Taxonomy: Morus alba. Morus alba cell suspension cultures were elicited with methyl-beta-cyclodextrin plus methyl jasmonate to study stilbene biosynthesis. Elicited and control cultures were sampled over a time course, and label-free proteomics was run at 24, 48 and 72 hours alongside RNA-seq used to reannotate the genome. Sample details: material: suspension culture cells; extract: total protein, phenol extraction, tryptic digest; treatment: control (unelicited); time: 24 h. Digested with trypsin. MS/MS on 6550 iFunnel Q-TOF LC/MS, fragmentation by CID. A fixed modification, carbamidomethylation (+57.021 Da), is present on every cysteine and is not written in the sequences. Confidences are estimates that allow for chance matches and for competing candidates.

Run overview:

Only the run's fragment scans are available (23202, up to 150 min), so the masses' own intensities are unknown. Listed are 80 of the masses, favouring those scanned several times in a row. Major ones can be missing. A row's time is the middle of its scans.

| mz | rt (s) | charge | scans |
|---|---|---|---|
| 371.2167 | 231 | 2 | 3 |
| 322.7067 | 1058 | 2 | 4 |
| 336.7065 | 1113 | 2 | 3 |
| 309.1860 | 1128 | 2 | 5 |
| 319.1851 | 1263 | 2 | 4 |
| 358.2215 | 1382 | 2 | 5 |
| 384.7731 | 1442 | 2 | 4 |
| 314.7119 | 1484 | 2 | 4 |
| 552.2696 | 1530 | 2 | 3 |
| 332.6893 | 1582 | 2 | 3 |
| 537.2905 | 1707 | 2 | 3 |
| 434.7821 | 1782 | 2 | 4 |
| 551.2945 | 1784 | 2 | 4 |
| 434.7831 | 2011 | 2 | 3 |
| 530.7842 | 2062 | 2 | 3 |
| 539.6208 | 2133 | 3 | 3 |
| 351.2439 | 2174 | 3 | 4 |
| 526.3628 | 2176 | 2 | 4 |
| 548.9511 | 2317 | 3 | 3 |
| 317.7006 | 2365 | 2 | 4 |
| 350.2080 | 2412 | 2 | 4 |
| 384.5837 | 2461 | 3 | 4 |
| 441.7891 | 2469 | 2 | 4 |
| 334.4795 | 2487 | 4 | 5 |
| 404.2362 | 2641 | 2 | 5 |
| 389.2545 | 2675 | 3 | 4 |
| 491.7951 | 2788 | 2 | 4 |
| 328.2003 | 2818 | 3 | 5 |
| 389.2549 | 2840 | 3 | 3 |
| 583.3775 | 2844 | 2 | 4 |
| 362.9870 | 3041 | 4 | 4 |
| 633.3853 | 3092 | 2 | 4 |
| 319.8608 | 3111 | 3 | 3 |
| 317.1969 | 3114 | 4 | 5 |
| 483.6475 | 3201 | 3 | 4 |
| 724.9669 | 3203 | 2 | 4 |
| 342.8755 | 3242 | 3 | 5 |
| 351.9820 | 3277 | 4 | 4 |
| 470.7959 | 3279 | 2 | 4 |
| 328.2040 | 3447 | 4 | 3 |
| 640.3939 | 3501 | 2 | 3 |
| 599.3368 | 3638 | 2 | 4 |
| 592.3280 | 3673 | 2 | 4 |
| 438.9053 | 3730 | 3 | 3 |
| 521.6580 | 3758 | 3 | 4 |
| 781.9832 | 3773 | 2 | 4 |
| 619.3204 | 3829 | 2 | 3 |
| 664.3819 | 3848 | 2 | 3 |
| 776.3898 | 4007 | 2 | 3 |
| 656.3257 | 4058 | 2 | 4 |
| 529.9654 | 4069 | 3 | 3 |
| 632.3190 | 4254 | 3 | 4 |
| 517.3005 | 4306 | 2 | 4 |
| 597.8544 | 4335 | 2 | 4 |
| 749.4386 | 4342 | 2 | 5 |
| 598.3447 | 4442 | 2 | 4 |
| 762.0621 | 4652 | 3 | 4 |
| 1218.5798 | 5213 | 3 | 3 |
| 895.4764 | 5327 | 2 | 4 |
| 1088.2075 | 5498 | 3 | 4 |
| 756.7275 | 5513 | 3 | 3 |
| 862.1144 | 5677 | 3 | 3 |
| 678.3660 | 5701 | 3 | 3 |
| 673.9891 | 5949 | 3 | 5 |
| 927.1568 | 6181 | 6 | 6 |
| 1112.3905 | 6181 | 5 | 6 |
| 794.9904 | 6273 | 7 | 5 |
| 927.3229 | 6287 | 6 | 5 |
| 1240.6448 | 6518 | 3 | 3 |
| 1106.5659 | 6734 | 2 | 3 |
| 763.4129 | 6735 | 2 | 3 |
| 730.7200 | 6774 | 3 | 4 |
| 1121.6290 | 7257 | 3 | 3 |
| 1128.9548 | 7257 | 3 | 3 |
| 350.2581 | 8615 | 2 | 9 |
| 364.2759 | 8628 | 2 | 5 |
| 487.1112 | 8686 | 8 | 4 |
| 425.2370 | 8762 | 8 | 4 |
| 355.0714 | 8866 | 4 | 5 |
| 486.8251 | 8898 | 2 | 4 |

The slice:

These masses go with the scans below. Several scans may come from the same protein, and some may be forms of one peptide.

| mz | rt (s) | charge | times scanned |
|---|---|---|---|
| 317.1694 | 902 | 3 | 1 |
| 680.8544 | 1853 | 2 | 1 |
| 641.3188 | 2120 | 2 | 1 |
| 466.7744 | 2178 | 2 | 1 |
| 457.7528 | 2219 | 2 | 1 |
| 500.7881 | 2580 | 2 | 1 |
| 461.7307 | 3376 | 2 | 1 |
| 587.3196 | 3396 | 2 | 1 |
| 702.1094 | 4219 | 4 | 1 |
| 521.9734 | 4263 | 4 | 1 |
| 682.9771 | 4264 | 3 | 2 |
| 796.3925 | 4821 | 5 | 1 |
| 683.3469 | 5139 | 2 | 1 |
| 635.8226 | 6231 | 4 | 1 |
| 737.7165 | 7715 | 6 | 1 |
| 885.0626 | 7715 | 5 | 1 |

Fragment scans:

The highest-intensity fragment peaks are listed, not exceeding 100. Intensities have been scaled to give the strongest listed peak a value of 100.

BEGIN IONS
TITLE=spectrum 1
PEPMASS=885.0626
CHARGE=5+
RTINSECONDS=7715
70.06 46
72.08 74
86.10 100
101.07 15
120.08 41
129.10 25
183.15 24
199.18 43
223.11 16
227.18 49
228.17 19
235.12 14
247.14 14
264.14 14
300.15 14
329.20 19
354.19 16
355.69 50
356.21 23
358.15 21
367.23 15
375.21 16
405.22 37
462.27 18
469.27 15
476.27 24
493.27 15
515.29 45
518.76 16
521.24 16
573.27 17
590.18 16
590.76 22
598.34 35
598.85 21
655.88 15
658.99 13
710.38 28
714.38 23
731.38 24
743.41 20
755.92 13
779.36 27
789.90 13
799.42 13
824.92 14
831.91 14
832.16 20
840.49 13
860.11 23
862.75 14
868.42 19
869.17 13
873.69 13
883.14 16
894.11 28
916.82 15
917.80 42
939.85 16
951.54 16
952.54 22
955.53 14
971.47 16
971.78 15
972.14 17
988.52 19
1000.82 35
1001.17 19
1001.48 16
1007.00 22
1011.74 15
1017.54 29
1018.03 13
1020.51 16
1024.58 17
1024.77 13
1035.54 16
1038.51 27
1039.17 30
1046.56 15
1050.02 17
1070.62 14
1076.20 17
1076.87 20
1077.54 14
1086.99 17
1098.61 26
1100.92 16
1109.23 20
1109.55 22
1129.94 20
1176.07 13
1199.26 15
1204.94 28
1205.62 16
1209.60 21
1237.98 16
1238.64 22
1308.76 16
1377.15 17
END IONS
Sequence: LLEPIKEQFPIISYADFYQLAGVVAVEVTGGPEVPFHPGR + a potassium ion in place of a proton (+37.956 Da) (site open)
Confidence in the match: 40%
Source protein: L-ascorbate peroxidase (APX, A0A2P1EDR3, Morus alba), if the peptide is right
Peak assignments: y3 329.20, y6 710.38, y6++ 355.69, y7++ 405.22, y9 1035.54, y19++ 971.47, y20++ 1007.00, y28+++ 1000.82, y29+++ 1038.51, y30+++ 1076.20, b2 227.18, b3 356.21, b8 951.54, b8++ 476.27, b9 1098.61, b10++ 598.34, b11 1308.76, y9-H2O 1017.54, a9 1070.62, int(PIKEQF) 743.41, immonium P 70.06, immonium V 72.08, immonium L/I 86.10, immonium Q 101.07, immonium F 120.08

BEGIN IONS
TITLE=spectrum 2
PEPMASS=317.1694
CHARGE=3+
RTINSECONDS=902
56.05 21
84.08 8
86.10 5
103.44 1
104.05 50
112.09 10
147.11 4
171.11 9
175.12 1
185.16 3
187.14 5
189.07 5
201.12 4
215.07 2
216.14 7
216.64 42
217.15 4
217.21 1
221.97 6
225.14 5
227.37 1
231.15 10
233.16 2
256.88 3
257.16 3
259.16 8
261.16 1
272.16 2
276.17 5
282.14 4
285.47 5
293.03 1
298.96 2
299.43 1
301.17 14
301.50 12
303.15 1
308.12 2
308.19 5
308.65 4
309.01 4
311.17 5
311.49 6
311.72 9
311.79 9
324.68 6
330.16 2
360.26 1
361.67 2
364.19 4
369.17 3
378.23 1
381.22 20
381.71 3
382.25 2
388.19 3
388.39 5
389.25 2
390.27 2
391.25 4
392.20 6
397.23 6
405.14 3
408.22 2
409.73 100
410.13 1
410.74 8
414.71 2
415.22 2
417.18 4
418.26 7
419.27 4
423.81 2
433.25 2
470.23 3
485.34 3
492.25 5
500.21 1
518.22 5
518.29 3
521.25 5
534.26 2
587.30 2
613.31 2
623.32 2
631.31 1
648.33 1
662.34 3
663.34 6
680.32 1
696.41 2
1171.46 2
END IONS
Sequence: MGLTDTRR
Confidence in the match: 90%
Source protein: Epidermis-specific secreted glycoprotein EP1 (L484_018656, W9SNF9, Morus notabilis)
Peak assignments: y1 175.12, y3++ 216.64, y5 648.33, y5++ 324.68, y6++ 381.22, y7++ 409.73, b2 189.07, b5 518.22, b7++ 388.19, y5-NH3 631.31, b5-H2O 500.21, parent-H2O+++ 311.17, parent-NH3+++ 311.49, int(GL) 171.11, immonium L/I 86.10, immonium M 104.05

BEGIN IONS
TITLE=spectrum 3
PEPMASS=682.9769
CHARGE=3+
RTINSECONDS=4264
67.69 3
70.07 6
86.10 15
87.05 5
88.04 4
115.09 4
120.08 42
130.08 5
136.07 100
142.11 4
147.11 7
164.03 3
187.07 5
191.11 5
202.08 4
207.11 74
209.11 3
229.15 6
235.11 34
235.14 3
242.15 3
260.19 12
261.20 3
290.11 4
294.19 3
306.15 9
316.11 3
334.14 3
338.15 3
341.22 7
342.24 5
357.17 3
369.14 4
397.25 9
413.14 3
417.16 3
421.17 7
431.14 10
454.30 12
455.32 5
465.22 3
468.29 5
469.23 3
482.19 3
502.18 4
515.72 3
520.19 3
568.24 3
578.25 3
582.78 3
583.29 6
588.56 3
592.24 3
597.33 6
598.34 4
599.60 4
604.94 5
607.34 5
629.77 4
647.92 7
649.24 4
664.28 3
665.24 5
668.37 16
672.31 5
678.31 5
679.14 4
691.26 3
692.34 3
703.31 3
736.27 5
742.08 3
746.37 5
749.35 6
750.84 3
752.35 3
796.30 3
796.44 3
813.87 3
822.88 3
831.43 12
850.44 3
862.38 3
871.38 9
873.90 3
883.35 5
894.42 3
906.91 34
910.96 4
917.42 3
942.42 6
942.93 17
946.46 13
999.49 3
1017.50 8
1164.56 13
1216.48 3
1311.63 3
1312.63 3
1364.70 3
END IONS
Sequence: YAADEDAFFADYAEAHLK
Confidence in the match: 99%
Source protein: L-ascorbate peroxidase (APX, A0A2P1EDR3, Morus alba)
Peak assignments: y1 147.11, y2 260.19, y3 397.25, y4 468.29, y5 597.33, y6 668.37, y7 831.43, y8 946.46, y9 1017.50, y10 1164.56, y10++ 582.78, y11 1311.63, y13++ 749.35, y14++ 813.87, y15++ 871.38, y16++ 906.91, y16+++ 604.94, y17++ 942.42, b2 235.11, b3 306.15, b4 421.17, b6 665.24, b7 736.27, b8 883.35, b11 1216.48, y8-NH3++ 465.22, y9-H2O 999.49, y15-H2O++ 862.38, a2 207.11, int(AD) 187.07, int(ADE) 316.11, int(EAH) 338.15, int(ADED) 431.14, immonium L/I 86.10, immonium F 120.08, immonium Y 136.07, y11 isotope 1312.63

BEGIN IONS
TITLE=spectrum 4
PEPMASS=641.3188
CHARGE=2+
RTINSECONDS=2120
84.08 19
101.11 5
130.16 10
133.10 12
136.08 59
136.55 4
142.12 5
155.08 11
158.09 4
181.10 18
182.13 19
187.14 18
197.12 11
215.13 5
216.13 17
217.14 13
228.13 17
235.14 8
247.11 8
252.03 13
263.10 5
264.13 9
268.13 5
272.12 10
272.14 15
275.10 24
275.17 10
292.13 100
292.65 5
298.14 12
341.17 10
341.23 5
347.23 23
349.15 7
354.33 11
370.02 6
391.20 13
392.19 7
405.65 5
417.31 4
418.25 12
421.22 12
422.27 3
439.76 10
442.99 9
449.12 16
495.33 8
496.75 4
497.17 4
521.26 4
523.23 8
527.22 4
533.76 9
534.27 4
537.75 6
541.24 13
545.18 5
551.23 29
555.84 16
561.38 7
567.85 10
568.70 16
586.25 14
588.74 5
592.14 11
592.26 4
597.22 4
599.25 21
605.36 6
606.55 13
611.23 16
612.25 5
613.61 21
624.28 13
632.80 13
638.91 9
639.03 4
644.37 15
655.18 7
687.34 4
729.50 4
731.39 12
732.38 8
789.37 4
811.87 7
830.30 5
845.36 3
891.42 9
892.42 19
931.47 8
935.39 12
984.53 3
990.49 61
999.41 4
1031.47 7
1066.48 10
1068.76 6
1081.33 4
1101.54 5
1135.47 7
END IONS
Sequence: YQVCSPEALSK
Confidence in the match: 90%
Source protein: Proteasome subunit alpha type (L484_017207, W9R3I6, Morus notabilis)
Peak assignments: y3 347.23, y7 731.39, y8 891.42, y9 990.49, b2 292.13, b3 391.20, b4 551.23, b8 935.39, y2-H2O 216.13, a4 523.23, parent-NH3++ 632.80, int(PEA) 298.14, immonium K 101.11, immonium Y 136.08

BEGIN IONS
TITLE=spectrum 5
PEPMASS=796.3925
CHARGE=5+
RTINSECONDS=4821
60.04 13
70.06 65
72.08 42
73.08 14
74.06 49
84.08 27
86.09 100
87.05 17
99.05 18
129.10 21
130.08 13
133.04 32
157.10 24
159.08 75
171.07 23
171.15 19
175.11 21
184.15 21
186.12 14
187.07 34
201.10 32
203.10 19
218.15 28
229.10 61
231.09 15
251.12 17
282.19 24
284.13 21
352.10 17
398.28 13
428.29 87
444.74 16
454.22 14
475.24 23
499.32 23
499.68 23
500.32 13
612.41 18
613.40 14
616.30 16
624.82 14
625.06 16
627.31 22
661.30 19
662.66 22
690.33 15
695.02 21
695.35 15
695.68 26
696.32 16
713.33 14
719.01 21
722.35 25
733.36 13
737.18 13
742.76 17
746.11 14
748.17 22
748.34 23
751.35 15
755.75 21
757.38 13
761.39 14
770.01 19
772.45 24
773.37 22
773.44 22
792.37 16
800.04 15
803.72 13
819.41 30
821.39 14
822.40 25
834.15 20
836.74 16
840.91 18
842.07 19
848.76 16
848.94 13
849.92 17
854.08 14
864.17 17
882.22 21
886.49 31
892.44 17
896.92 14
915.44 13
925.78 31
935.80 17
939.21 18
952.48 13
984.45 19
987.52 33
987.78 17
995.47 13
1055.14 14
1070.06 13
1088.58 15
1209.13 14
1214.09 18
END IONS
Sequence: no peptide assigned
Part of the spectrum fits: DAPMFVVGVNEHEYKPELNVVSNASCTTNCLAPLAK (5+), giving b2 187.07, y2 218.15, b3 284.13, y4 428.29, y5 499.32, y6 612.41, b6 661.30, y8 886.49, y10 1088.58

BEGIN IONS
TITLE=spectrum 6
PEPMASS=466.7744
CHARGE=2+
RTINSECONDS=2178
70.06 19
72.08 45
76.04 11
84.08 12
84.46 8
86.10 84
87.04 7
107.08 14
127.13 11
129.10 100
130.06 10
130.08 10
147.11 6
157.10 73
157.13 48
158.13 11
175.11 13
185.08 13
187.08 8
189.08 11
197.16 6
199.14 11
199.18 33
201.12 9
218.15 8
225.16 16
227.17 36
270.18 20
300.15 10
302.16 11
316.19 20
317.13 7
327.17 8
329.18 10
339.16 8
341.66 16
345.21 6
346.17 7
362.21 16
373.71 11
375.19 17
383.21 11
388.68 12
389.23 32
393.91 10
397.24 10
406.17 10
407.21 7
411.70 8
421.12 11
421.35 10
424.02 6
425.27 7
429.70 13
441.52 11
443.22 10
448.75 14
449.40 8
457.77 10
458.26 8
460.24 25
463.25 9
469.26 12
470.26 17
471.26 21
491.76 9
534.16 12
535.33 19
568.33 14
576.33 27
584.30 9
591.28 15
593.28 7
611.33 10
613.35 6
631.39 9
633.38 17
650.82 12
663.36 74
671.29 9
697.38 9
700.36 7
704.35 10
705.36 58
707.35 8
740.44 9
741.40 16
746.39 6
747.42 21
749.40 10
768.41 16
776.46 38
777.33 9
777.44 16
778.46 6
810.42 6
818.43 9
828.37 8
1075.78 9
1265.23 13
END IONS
Sequence: GVLSTLSQK
Confidence in the match: 99%
Source protein: DUF2470 domain-containing protein (L484_014756, W9QLY3, Morus notabilis)
Peak assignments: y1 147.11, y5 576.33, y6 663.36, b2 157.10, b3 270.18, b5 458.26, b8-H2O 768.41, a2 129.10, parent-H2O++ 457.77, immonium V 72.08, immonium K-NH3 84.08, immonium L/I 86.10

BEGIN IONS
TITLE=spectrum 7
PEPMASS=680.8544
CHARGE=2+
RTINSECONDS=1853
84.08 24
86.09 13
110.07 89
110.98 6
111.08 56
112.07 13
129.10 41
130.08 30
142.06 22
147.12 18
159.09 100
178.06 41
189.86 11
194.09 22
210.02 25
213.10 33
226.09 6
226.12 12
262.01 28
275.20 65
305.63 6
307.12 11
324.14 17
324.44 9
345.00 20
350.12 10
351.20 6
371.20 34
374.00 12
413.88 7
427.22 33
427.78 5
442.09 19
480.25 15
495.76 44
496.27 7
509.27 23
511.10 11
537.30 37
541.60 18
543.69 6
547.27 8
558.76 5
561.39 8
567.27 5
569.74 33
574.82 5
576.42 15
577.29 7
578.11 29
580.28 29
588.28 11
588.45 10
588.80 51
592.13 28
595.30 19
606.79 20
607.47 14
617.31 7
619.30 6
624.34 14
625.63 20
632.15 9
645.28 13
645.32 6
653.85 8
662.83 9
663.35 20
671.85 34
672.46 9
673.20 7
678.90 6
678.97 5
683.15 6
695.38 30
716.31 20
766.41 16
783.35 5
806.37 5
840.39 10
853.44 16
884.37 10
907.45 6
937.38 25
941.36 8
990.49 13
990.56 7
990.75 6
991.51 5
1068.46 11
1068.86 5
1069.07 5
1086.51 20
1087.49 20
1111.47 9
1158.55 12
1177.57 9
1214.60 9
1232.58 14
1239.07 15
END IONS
Sequence: LAWHSAGTFDKK
Confidence in the match: 99%
Source protein: L-ascorbate peroxidase (APX, A0A2P1EDR3, Morus alba)
Peak assignments: y2 275.20, y4 537.30, y6 695.38, y7 766.41, y8 853.44, y8++ 427.22, y9 990.49, y9++ 495.76, y10++ 588.80, b5 595.30, b10 1086.51, b11 1214.60, y1-NH3 130.08, y10-H2O 1158.55, y10-NH3++ 580.28, b5-H2O 577.29, parent-H2O++ 671.85, immonium L/I 86.09, immonium H 110.07, immonium W 159.09

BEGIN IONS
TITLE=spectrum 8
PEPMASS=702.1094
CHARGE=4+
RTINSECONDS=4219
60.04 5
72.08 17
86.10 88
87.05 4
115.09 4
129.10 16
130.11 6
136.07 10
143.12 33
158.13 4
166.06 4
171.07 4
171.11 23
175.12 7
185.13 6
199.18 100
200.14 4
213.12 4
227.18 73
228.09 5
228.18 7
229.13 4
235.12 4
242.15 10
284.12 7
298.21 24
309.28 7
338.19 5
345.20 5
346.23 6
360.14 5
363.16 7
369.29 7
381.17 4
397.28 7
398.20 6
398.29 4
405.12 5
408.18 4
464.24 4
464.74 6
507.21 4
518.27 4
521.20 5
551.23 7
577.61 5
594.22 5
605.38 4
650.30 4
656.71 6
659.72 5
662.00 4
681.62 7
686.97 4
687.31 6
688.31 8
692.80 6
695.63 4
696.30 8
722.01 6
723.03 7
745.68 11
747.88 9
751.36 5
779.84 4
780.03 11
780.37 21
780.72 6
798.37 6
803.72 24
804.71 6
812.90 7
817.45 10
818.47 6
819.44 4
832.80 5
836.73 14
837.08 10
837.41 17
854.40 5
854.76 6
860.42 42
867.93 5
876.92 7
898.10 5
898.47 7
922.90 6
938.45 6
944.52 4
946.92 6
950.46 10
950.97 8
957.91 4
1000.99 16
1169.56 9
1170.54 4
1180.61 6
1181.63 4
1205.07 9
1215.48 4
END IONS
Sequence: LLAVASSYTFEEGEKPHEPDAIFVR
Confidence in the match: 99%
Source protein: Mitotic checkpoint protein (L484_003684, W9RAF5, Morus notabilis)
Peak assignments: y1 175.12, y5 605.38, y7 817.45, y10 1180.61, y13++ 747.88, y15++ 876.92, y16++ 950.46, y17++ 1000.99, y18+++ 722.01, y20++ 1169.56, y20+++ 780.03, y21++ 1205.07, y21+++ 803.72, y22+++ 836.73, y23+++ 860.42, y24+++ 898.10, b2 227.18, b3 298.21, b4 397.28, y8-H2O++ 464.74, y15-H2O++ 867.93, a2 199.18, int(AV-CO) 143.12, int(AV) 171.11, int(LA) 185.13, int(PDA) 284.12, int(TFEE) 507.21, immonium S 60.04, immonium V 72.08, immonium L/I 86.10, immonium Y 136.07, y20+++ isotope 780.37

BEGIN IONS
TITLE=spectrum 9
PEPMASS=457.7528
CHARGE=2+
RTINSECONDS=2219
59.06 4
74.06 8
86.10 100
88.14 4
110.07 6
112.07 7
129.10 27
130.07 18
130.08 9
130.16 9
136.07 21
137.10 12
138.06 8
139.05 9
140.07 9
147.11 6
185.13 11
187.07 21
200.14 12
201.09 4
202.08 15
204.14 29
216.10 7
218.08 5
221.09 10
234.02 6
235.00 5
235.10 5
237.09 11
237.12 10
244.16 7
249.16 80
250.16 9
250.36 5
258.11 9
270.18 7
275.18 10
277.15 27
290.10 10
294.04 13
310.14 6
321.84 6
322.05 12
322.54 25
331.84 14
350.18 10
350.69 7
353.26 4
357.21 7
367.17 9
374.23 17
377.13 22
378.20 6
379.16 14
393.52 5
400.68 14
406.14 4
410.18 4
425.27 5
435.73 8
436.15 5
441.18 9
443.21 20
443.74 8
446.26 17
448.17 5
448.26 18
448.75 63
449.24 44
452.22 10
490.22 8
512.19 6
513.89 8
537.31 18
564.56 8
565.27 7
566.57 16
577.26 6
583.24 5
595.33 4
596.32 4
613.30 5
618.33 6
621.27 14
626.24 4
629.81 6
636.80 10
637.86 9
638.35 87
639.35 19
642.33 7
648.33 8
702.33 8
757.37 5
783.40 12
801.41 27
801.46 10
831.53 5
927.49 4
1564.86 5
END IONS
Sequence: LYTYNLK
Confidence in the match: 98%
Source protein: Epidermis-specific secreted glycoprotein EP1 (L484_018656, W9SNF9, Morus notabilis)
Peak assignments: y1 147.11, y3 374.23, y4 537.31, y5 638.35, y6 801.41, b2 277.15, b3 378.20, y1-H2O 129.10, y1-NH3 130.08, y3-NH3 357.21, y6-H2O 783.40, a2 249.16, parent-H2O++ 448.75, parent-NH3++ 449.24, int(TYN) 379.16, immonium T 74.06, immonium L/I 86.10, immonium Y 136.07

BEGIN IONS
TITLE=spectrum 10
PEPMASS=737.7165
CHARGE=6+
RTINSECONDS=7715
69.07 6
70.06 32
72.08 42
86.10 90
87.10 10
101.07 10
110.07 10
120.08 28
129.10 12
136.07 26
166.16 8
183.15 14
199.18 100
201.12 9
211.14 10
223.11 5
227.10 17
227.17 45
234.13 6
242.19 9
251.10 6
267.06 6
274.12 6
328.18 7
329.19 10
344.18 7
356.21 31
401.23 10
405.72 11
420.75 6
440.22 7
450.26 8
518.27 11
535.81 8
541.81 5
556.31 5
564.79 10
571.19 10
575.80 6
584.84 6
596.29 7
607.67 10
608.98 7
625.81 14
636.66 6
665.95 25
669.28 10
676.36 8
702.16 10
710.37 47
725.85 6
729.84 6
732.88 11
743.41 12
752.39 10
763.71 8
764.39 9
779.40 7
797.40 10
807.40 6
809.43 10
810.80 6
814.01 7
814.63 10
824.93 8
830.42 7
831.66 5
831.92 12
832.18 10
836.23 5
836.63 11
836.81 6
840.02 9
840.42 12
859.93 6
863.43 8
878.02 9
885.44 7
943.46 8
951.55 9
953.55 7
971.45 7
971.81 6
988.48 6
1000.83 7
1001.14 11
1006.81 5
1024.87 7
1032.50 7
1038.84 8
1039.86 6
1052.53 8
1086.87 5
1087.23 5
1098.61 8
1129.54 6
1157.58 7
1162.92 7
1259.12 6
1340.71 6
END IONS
Sequence: LLEPIKEQFPIISYADFYQLAGVVAVEVTGGPEVPFHPGR with a calcium ion in place of two protons (+37.947 Da) (unlocalised)
Confidence in the match: 40%
Source protein: L-ascorbate peroxidase (APX, A0A2P1EDR3, Morus alba), if the peptide is right
Peak assignments: y3 329.19, y6 710.37, y7 809.43, y9++ 518.27, y12++ 625.81, y16++ 824.93, y27+++ 971.81, y28+++ 1000.83, y32+++ 1157.58, b2 227.17, b3 356.21, b8 951.55, b9 1098.61, y5-NH3 596.29, a2 199.18, int(PI-CO) 183.15, int(IS) 201.12, int(PI) 211.14, int(PIKEQF) 743.41, immonium P 70.06, immonium V 72.08, immonium L/I 86.10, immonium H 110.07, immonium F 120.08, immonium Y 136.07, immonium L/I isotope 87.10

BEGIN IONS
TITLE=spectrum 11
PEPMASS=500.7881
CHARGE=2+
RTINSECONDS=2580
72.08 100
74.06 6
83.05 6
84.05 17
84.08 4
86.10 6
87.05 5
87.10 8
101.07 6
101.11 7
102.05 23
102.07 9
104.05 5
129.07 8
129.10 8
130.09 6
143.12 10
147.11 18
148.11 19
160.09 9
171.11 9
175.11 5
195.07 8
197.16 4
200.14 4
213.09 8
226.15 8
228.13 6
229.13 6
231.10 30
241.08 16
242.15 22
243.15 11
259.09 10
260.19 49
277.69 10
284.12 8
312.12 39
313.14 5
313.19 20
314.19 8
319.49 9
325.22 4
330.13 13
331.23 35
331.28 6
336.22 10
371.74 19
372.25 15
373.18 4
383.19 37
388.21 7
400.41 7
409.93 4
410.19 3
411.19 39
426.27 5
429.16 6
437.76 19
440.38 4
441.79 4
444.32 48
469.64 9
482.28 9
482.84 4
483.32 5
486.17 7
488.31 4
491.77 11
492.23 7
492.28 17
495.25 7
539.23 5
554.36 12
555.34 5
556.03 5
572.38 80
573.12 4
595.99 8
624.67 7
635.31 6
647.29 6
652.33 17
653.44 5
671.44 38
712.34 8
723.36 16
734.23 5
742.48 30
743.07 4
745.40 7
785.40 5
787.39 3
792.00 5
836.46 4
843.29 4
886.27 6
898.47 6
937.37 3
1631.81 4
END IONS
Sequence: EEAVQLALK
Confidence in the match: 99%
Source protein: Proteasome subunit alpha type (L484_017207, W9R3I6, Morus notabilis)
Peak assignments: y1 147.11, y2 260.19, y3 331.23, y4 444.32, y5 572.38, y6 671.44, y7 742.48, y7++ 371.74, b2 259.09, b3 330.13, y1-H2O 129.10, y1-NH3 130.09, y5-NH3 555.34, b2-H2O 241.08, b3-H2O 312.12, b4-H2O 411.19, b6-H2O 652.33, b7-H2O 723.36, b8-H2O 836.46, a1 102.05, a2 231.10, parent-NH3++ 492.28, int(AV-CO) 143.12, int(AV) 171.11, int(QL) 242.15, int(QLA) 313.19, immonium V 72.08, immonium E-H2O 84.05, immonium K-NH3 84.08, immonium L/I 86.10, immonium K 101.11

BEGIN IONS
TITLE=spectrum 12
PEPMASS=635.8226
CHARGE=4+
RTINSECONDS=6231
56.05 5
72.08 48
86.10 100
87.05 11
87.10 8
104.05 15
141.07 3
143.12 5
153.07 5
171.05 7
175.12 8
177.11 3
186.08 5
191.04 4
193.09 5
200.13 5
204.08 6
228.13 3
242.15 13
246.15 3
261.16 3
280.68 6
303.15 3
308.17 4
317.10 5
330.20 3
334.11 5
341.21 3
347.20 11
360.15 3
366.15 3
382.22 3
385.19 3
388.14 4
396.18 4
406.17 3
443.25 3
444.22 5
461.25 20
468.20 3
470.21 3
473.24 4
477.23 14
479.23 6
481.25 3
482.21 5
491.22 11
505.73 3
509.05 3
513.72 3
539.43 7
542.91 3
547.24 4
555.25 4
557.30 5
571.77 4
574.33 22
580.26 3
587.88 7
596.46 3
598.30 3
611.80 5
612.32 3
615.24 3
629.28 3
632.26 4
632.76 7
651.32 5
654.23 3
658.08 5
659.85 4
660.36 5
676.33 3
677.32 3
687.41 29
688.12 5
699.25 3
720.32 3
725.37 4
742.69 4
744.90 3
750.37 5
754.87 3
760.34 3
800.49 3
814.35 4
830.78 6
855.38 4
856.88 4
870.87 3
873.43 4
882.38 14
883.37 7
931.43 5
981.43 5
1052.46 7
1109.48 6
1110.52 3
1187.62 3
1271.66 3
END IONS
Sequence: IDDHVACAVAGIMSDANILINTAR
Confidence in the match: 99%
Source protein: Proteasome subunit alpha type (L484_017207, W9R3I6, Morus notabilis)
Peak assignments: y1 175.12, y2 246.15, y3 347.20, y4 461.25, y5 574.33, y6 687.41, y7 800.49, y11 1187.62, y12++ 659.85, y14++ 744.90, b5 580.26, b6 651.32, b7++ 406.17, b8 882.38, b9 981.43, b9++ 491.22, b10 1052.46, b11 1109.48, b11++ 555.25, b12++ 611.80, b13++ 677.32, b17++ 870.87, y4-NH3 444.22, y5-NH3 557.30, b9-H2O++ 482.21, int(AVA) 242.15, int(HVA) 308.17, int(MSD) 334.11, int(HVAC) 468.20, immonium V 72.08, immonium L/I 86.10, immonium M 104.05

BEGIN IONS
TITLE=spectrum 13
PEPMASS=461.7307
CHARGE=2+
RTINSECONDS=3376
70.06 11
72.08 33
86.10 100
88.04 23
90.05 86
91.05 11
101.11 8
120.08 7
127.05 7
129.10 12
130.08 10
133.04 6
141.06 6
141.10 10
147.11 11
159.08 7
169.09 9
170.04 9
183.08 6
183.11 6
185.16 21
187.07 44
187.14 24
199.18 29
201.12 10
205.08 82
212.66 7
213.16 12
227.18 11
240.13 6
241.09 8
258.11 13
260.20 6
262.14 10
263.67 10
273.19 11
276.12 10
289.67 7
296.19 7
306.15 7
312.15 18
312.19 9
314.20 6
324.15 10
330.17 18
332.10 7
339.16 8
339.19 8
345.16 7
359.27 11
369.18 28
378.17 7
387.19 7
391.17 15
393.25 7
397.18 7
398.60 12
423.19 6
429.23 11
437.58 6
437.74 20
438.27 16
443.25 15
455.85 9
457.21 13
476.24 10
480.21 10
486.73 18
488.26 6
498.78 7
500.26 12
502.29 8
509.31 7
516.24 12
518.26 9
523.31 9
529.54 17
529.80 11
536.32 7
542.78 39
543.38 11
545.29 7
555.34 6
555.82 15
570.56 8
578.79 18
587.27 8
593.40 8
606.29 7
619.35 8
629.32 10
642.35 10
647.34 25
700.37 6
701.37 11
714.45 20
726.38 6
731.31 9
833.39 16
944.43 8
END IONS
Sequence: LSELGFADA
Confidence in the match: 99%
Source protein: L-ascorbate peroxidase (APX, A0A2P1EDR3, Morus alba)
Peak assignments: y1 90.05, y2 205.08, y3 276.12, y4 423.19, y5 480.21, b2 201.12, b3 330.17, b4 443.25, b5 500.26, b6 647.34, b8 833.39, y2-H2O 187.07, y3-H2O 258.11, b3-H2O 312.15, b7-H2O 700.37, int(SELG) 387.19, immonium L/I 86.10, immonium D 88.04, immonium F 120.08
Looks chimeric with: VGPALACGNAIVIK (3+), giving y1 147.11, y3 359.27, b5 438.27, b6 509.31, y5 543.38

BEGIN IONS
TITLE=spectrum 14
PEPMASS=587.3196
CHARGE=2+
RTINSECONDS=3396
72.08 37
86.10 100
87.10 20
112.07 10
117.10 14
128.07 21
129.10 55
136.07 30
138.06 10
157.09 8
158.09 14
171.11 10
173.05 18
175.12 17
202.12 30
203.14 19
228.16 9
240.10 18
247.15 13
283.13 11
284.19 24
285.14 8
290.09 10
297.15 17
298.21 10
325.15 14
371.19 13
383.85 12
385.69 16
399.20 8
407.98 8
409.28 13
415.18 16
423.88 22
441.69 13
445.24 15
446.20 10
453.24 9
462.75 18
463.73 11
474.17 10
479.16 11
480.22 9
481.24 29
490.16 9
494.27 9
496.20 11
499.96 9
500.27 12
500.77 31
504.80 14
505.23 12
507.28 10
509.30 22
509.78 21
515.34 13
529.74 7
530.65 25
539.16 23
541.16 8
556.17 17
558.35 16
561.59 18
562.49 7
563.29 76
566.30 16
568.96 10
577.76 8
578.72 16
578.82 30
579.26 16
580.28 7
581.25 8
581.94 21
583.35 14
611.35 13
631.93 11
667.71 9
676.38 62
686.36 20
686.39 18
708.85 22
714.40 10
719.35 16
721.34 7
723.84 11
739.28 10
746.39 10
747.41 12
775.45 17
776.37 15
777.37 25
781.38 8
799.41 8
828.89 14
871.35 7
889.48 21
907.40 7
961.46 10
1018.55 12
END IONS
Sequence: GVQNVIGMSLR
Confidence in the match: 90%
Source protein: Glycoside hydrolase family 5 domain-containing protein (L484_027655, W9RKI9, Morus notabilis)
Peak assignments: y1 175.12, y5 563.29, y6 676.38, y7 775.45, y8 889.48, b2 157.09, b4 399.20, b6 611.35, b8 799.41, y1-NH3 158.09, y9-H2O++ 500.27, y9-NH3++ 500.77, b5-NH3 481.24, a2 129.10, a6 583.35, parent-NH3++ 578.82, immonium V 72.08, immonium L/I 86.10, immonium L/I isotope 87.10

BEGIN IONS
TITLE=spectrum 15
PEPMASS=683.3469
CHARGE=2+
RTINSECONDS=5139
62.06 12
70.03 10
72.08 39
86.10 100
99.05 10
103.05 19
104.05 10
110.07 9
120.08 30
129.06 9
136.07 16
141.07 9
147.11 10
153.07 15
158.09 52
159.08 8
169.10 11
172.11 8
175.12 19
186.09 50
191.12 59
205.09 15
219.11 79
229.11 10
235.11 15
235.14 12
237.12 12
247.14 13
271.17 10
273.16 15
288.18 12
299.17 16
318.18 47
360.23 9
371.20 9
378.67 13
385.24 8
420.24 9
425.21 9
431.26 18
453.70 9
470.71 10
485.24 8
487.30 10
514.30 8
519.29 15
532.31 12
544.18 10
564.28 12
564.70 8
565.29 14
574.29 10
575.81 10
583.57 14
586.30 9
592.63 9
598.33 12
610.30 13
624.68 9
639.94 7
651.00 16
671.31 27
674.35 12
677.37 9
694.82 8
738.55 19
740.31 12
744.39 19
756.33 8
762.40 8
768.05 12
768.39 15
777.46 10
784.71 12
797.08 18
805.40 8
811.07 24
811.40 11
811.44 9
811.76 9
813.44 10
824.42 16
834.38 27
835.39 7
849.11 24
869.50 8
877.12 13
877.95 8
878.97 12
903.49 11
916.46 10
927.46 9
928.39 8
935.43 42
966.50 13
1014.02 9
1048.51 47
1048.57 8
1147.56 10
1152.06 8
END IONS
Sequence: AFVLTYSFFDR
Confidence in the match: 99%
Source protein: Epidermis-specific secreted glycoprotein EP1 (L484_018656, W9SNF9, Morus notabilis)
Peak assignments: y1 175.12, y5 671.31, y6 834.38, y7 935.43, y8 1048.51, y9 1147.56, y9++ 574.29, b2 219.11, b3 318.18, b4 431.26, b5 532.31, y1-NH3 158.09, y9-H2O++ 565.29, b5-H2O 514.30, b6-H2O 677.37, a2 191.12, parent-H2O++ 674.35, int(FVL) 360.23, immonium V 72.08, immonium L/I 86.10, immonium F 120.08, immonium Y 136.07

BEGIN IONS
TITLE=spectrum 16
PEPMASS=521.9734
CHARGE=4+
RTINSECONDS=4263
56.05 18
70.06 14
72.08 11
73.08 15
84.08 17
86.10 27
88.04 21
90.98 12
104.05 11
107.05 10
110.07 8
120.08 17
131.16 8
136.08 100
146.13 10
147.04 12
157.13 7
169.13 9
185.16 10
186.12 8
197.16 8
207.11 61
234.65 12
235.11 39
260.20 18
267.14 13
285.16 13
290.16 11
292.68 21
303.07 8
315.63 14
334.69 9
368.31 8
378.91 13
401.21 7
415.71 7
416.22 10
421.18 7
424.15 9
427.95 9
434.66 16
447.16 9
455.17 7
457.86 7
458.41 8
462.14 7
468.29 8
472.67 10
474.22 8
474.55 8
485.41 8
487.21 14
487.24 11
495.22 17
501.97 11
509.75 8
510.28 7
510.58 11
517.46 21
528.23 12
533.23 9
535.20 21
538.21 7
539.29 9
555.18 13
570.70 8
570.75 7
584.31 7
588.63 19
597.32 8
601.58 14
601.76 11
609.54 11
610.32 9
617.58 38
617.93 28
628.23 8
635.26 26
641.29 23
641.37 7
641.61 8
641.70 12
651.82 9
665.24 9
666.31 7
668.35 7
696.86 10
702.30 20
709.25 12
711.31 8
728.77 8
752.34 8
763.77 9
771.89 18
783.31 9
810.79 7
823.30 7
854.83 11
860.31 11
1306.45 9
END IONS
Sequence: YAADEDAFFADYAEAHLK and a potassium ion in place of a proton (+37.956 Da), position not fixed by the fragments
Confidence in the match: 40%
Source protein: L-ascorbate peroxidase (APX, A0A2P1EDR3, Morus alba), if the peptide is right
Peak assignments: y2 260.20, y4 468.29, y4++ 234.65, y6++ 334.69, y7++ 416.22, y9++ 528.23, y10++ 601.76, y12+++ 474.22, y16+++ 617.58, b2 235.11, b6 665.24, y5-H2O++ 290.16, y12-NH3++ 702.30, a2 207.11, parent-H2O++++ 517.46, immonium K-NH3 84.08, immonium L/I 86.10, immonium D 88.04, immonium H 110.07, immonium F 120.08, immonium Y 136.08

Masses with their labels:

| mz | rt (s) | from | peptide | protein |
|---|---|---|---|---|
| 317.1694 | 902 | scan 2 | MGLTDTRR | Epidermis-specific secreted glycoprotein EP1 (W9SNF9) |
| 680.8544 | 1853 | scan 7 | LAWHSAGTFDKK | APX |
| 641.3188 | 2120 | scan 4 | YQVCSPEALSK | Proteasome subunit alpha type (W9R3I6) |
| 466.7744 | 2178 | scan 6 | GVLSTLSQK | DUF2470 domain-containing protein (W9QLY3) |
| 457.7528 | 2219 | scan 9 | LYTYNLK | Epidermis-specific secreted glycoprotein EP1 (W9SNF9) |
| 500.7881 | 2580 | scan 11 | EEAVQLALK | Proteasome subunit alpha type (W9R3I6) |
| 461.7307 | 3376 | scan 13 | LSELGFADA | APX |
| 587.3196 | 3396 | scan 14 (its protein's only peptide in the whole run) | GVQNVIGMSLR | Glycoside hydrolase family 5 domain-containing protein (W9RKI9) (rests on one peptide) |
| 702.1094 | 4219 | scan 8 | LLAVASSYTFEEGEKPHEPDAIFVR | Mitotic checkpoint protein (W9RAF5) |
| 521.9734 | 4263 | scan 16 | YAADEDAFFADYAEAHLK with a potassium ion in place of a proton (+37.956 Da); the site is not settled (only a guess) | APX, if the peptide is right |
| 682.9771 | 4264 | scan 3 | YAADEDAFFADYAEAHLK | APX |
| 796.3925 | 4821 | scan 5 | no label | - |
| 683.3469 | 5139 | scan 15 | AFVLTYSFFDR | Epidermis-specific secreted glycoprotein EP1 (W9SNF9) |
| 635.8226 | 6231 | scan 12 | IDDHVACAVAGIMSDANILINTAR | Proteasome subunit alpha type (W9R3I6) |
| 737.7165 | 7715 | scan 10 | LLEPIKEQFPIISYADFYQLAGVVAVEVTGGPEVPFHPGR + a calcium ion in place of two protons (+37.947 Da) (site open) (only a guess) | APX, if the peptide is right |
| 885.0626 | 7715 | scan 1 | LLEPIKEQFPIISYADFYQLAGVVAVEVTGGPEVPFHPGR with a potassium ion in place of a proton (+37.956 Da) (unlocalised) (only a guess) | APX, if the peptide is right |

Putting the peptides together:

- Scans 2, 9 and 15: 3 peptides of Epidermis-specific secreted glycoprotein EP1 (L484_018656, W9SNF9, Morus notabilis). These scans cover residues 83-90, 280-286 and 291-301 of its 429 residues.
- Scans 3, 7 and 13: 3 peptides of L-ascorbate peroxidase (APX, A0A2P1EDR3, Morus alba). These scans cover residues 39-50 and 223-249 of its 249 residues. Scans 1, 10 and 16 may belong here too.
- Scans 4, 11 and 12: 3 peptides of Proteasome subunit alpha type (L484_017207, W9R3I6, Morus notabilis). These scans cover residues 68-91, 186-194 and 225-235 of its 250 residues.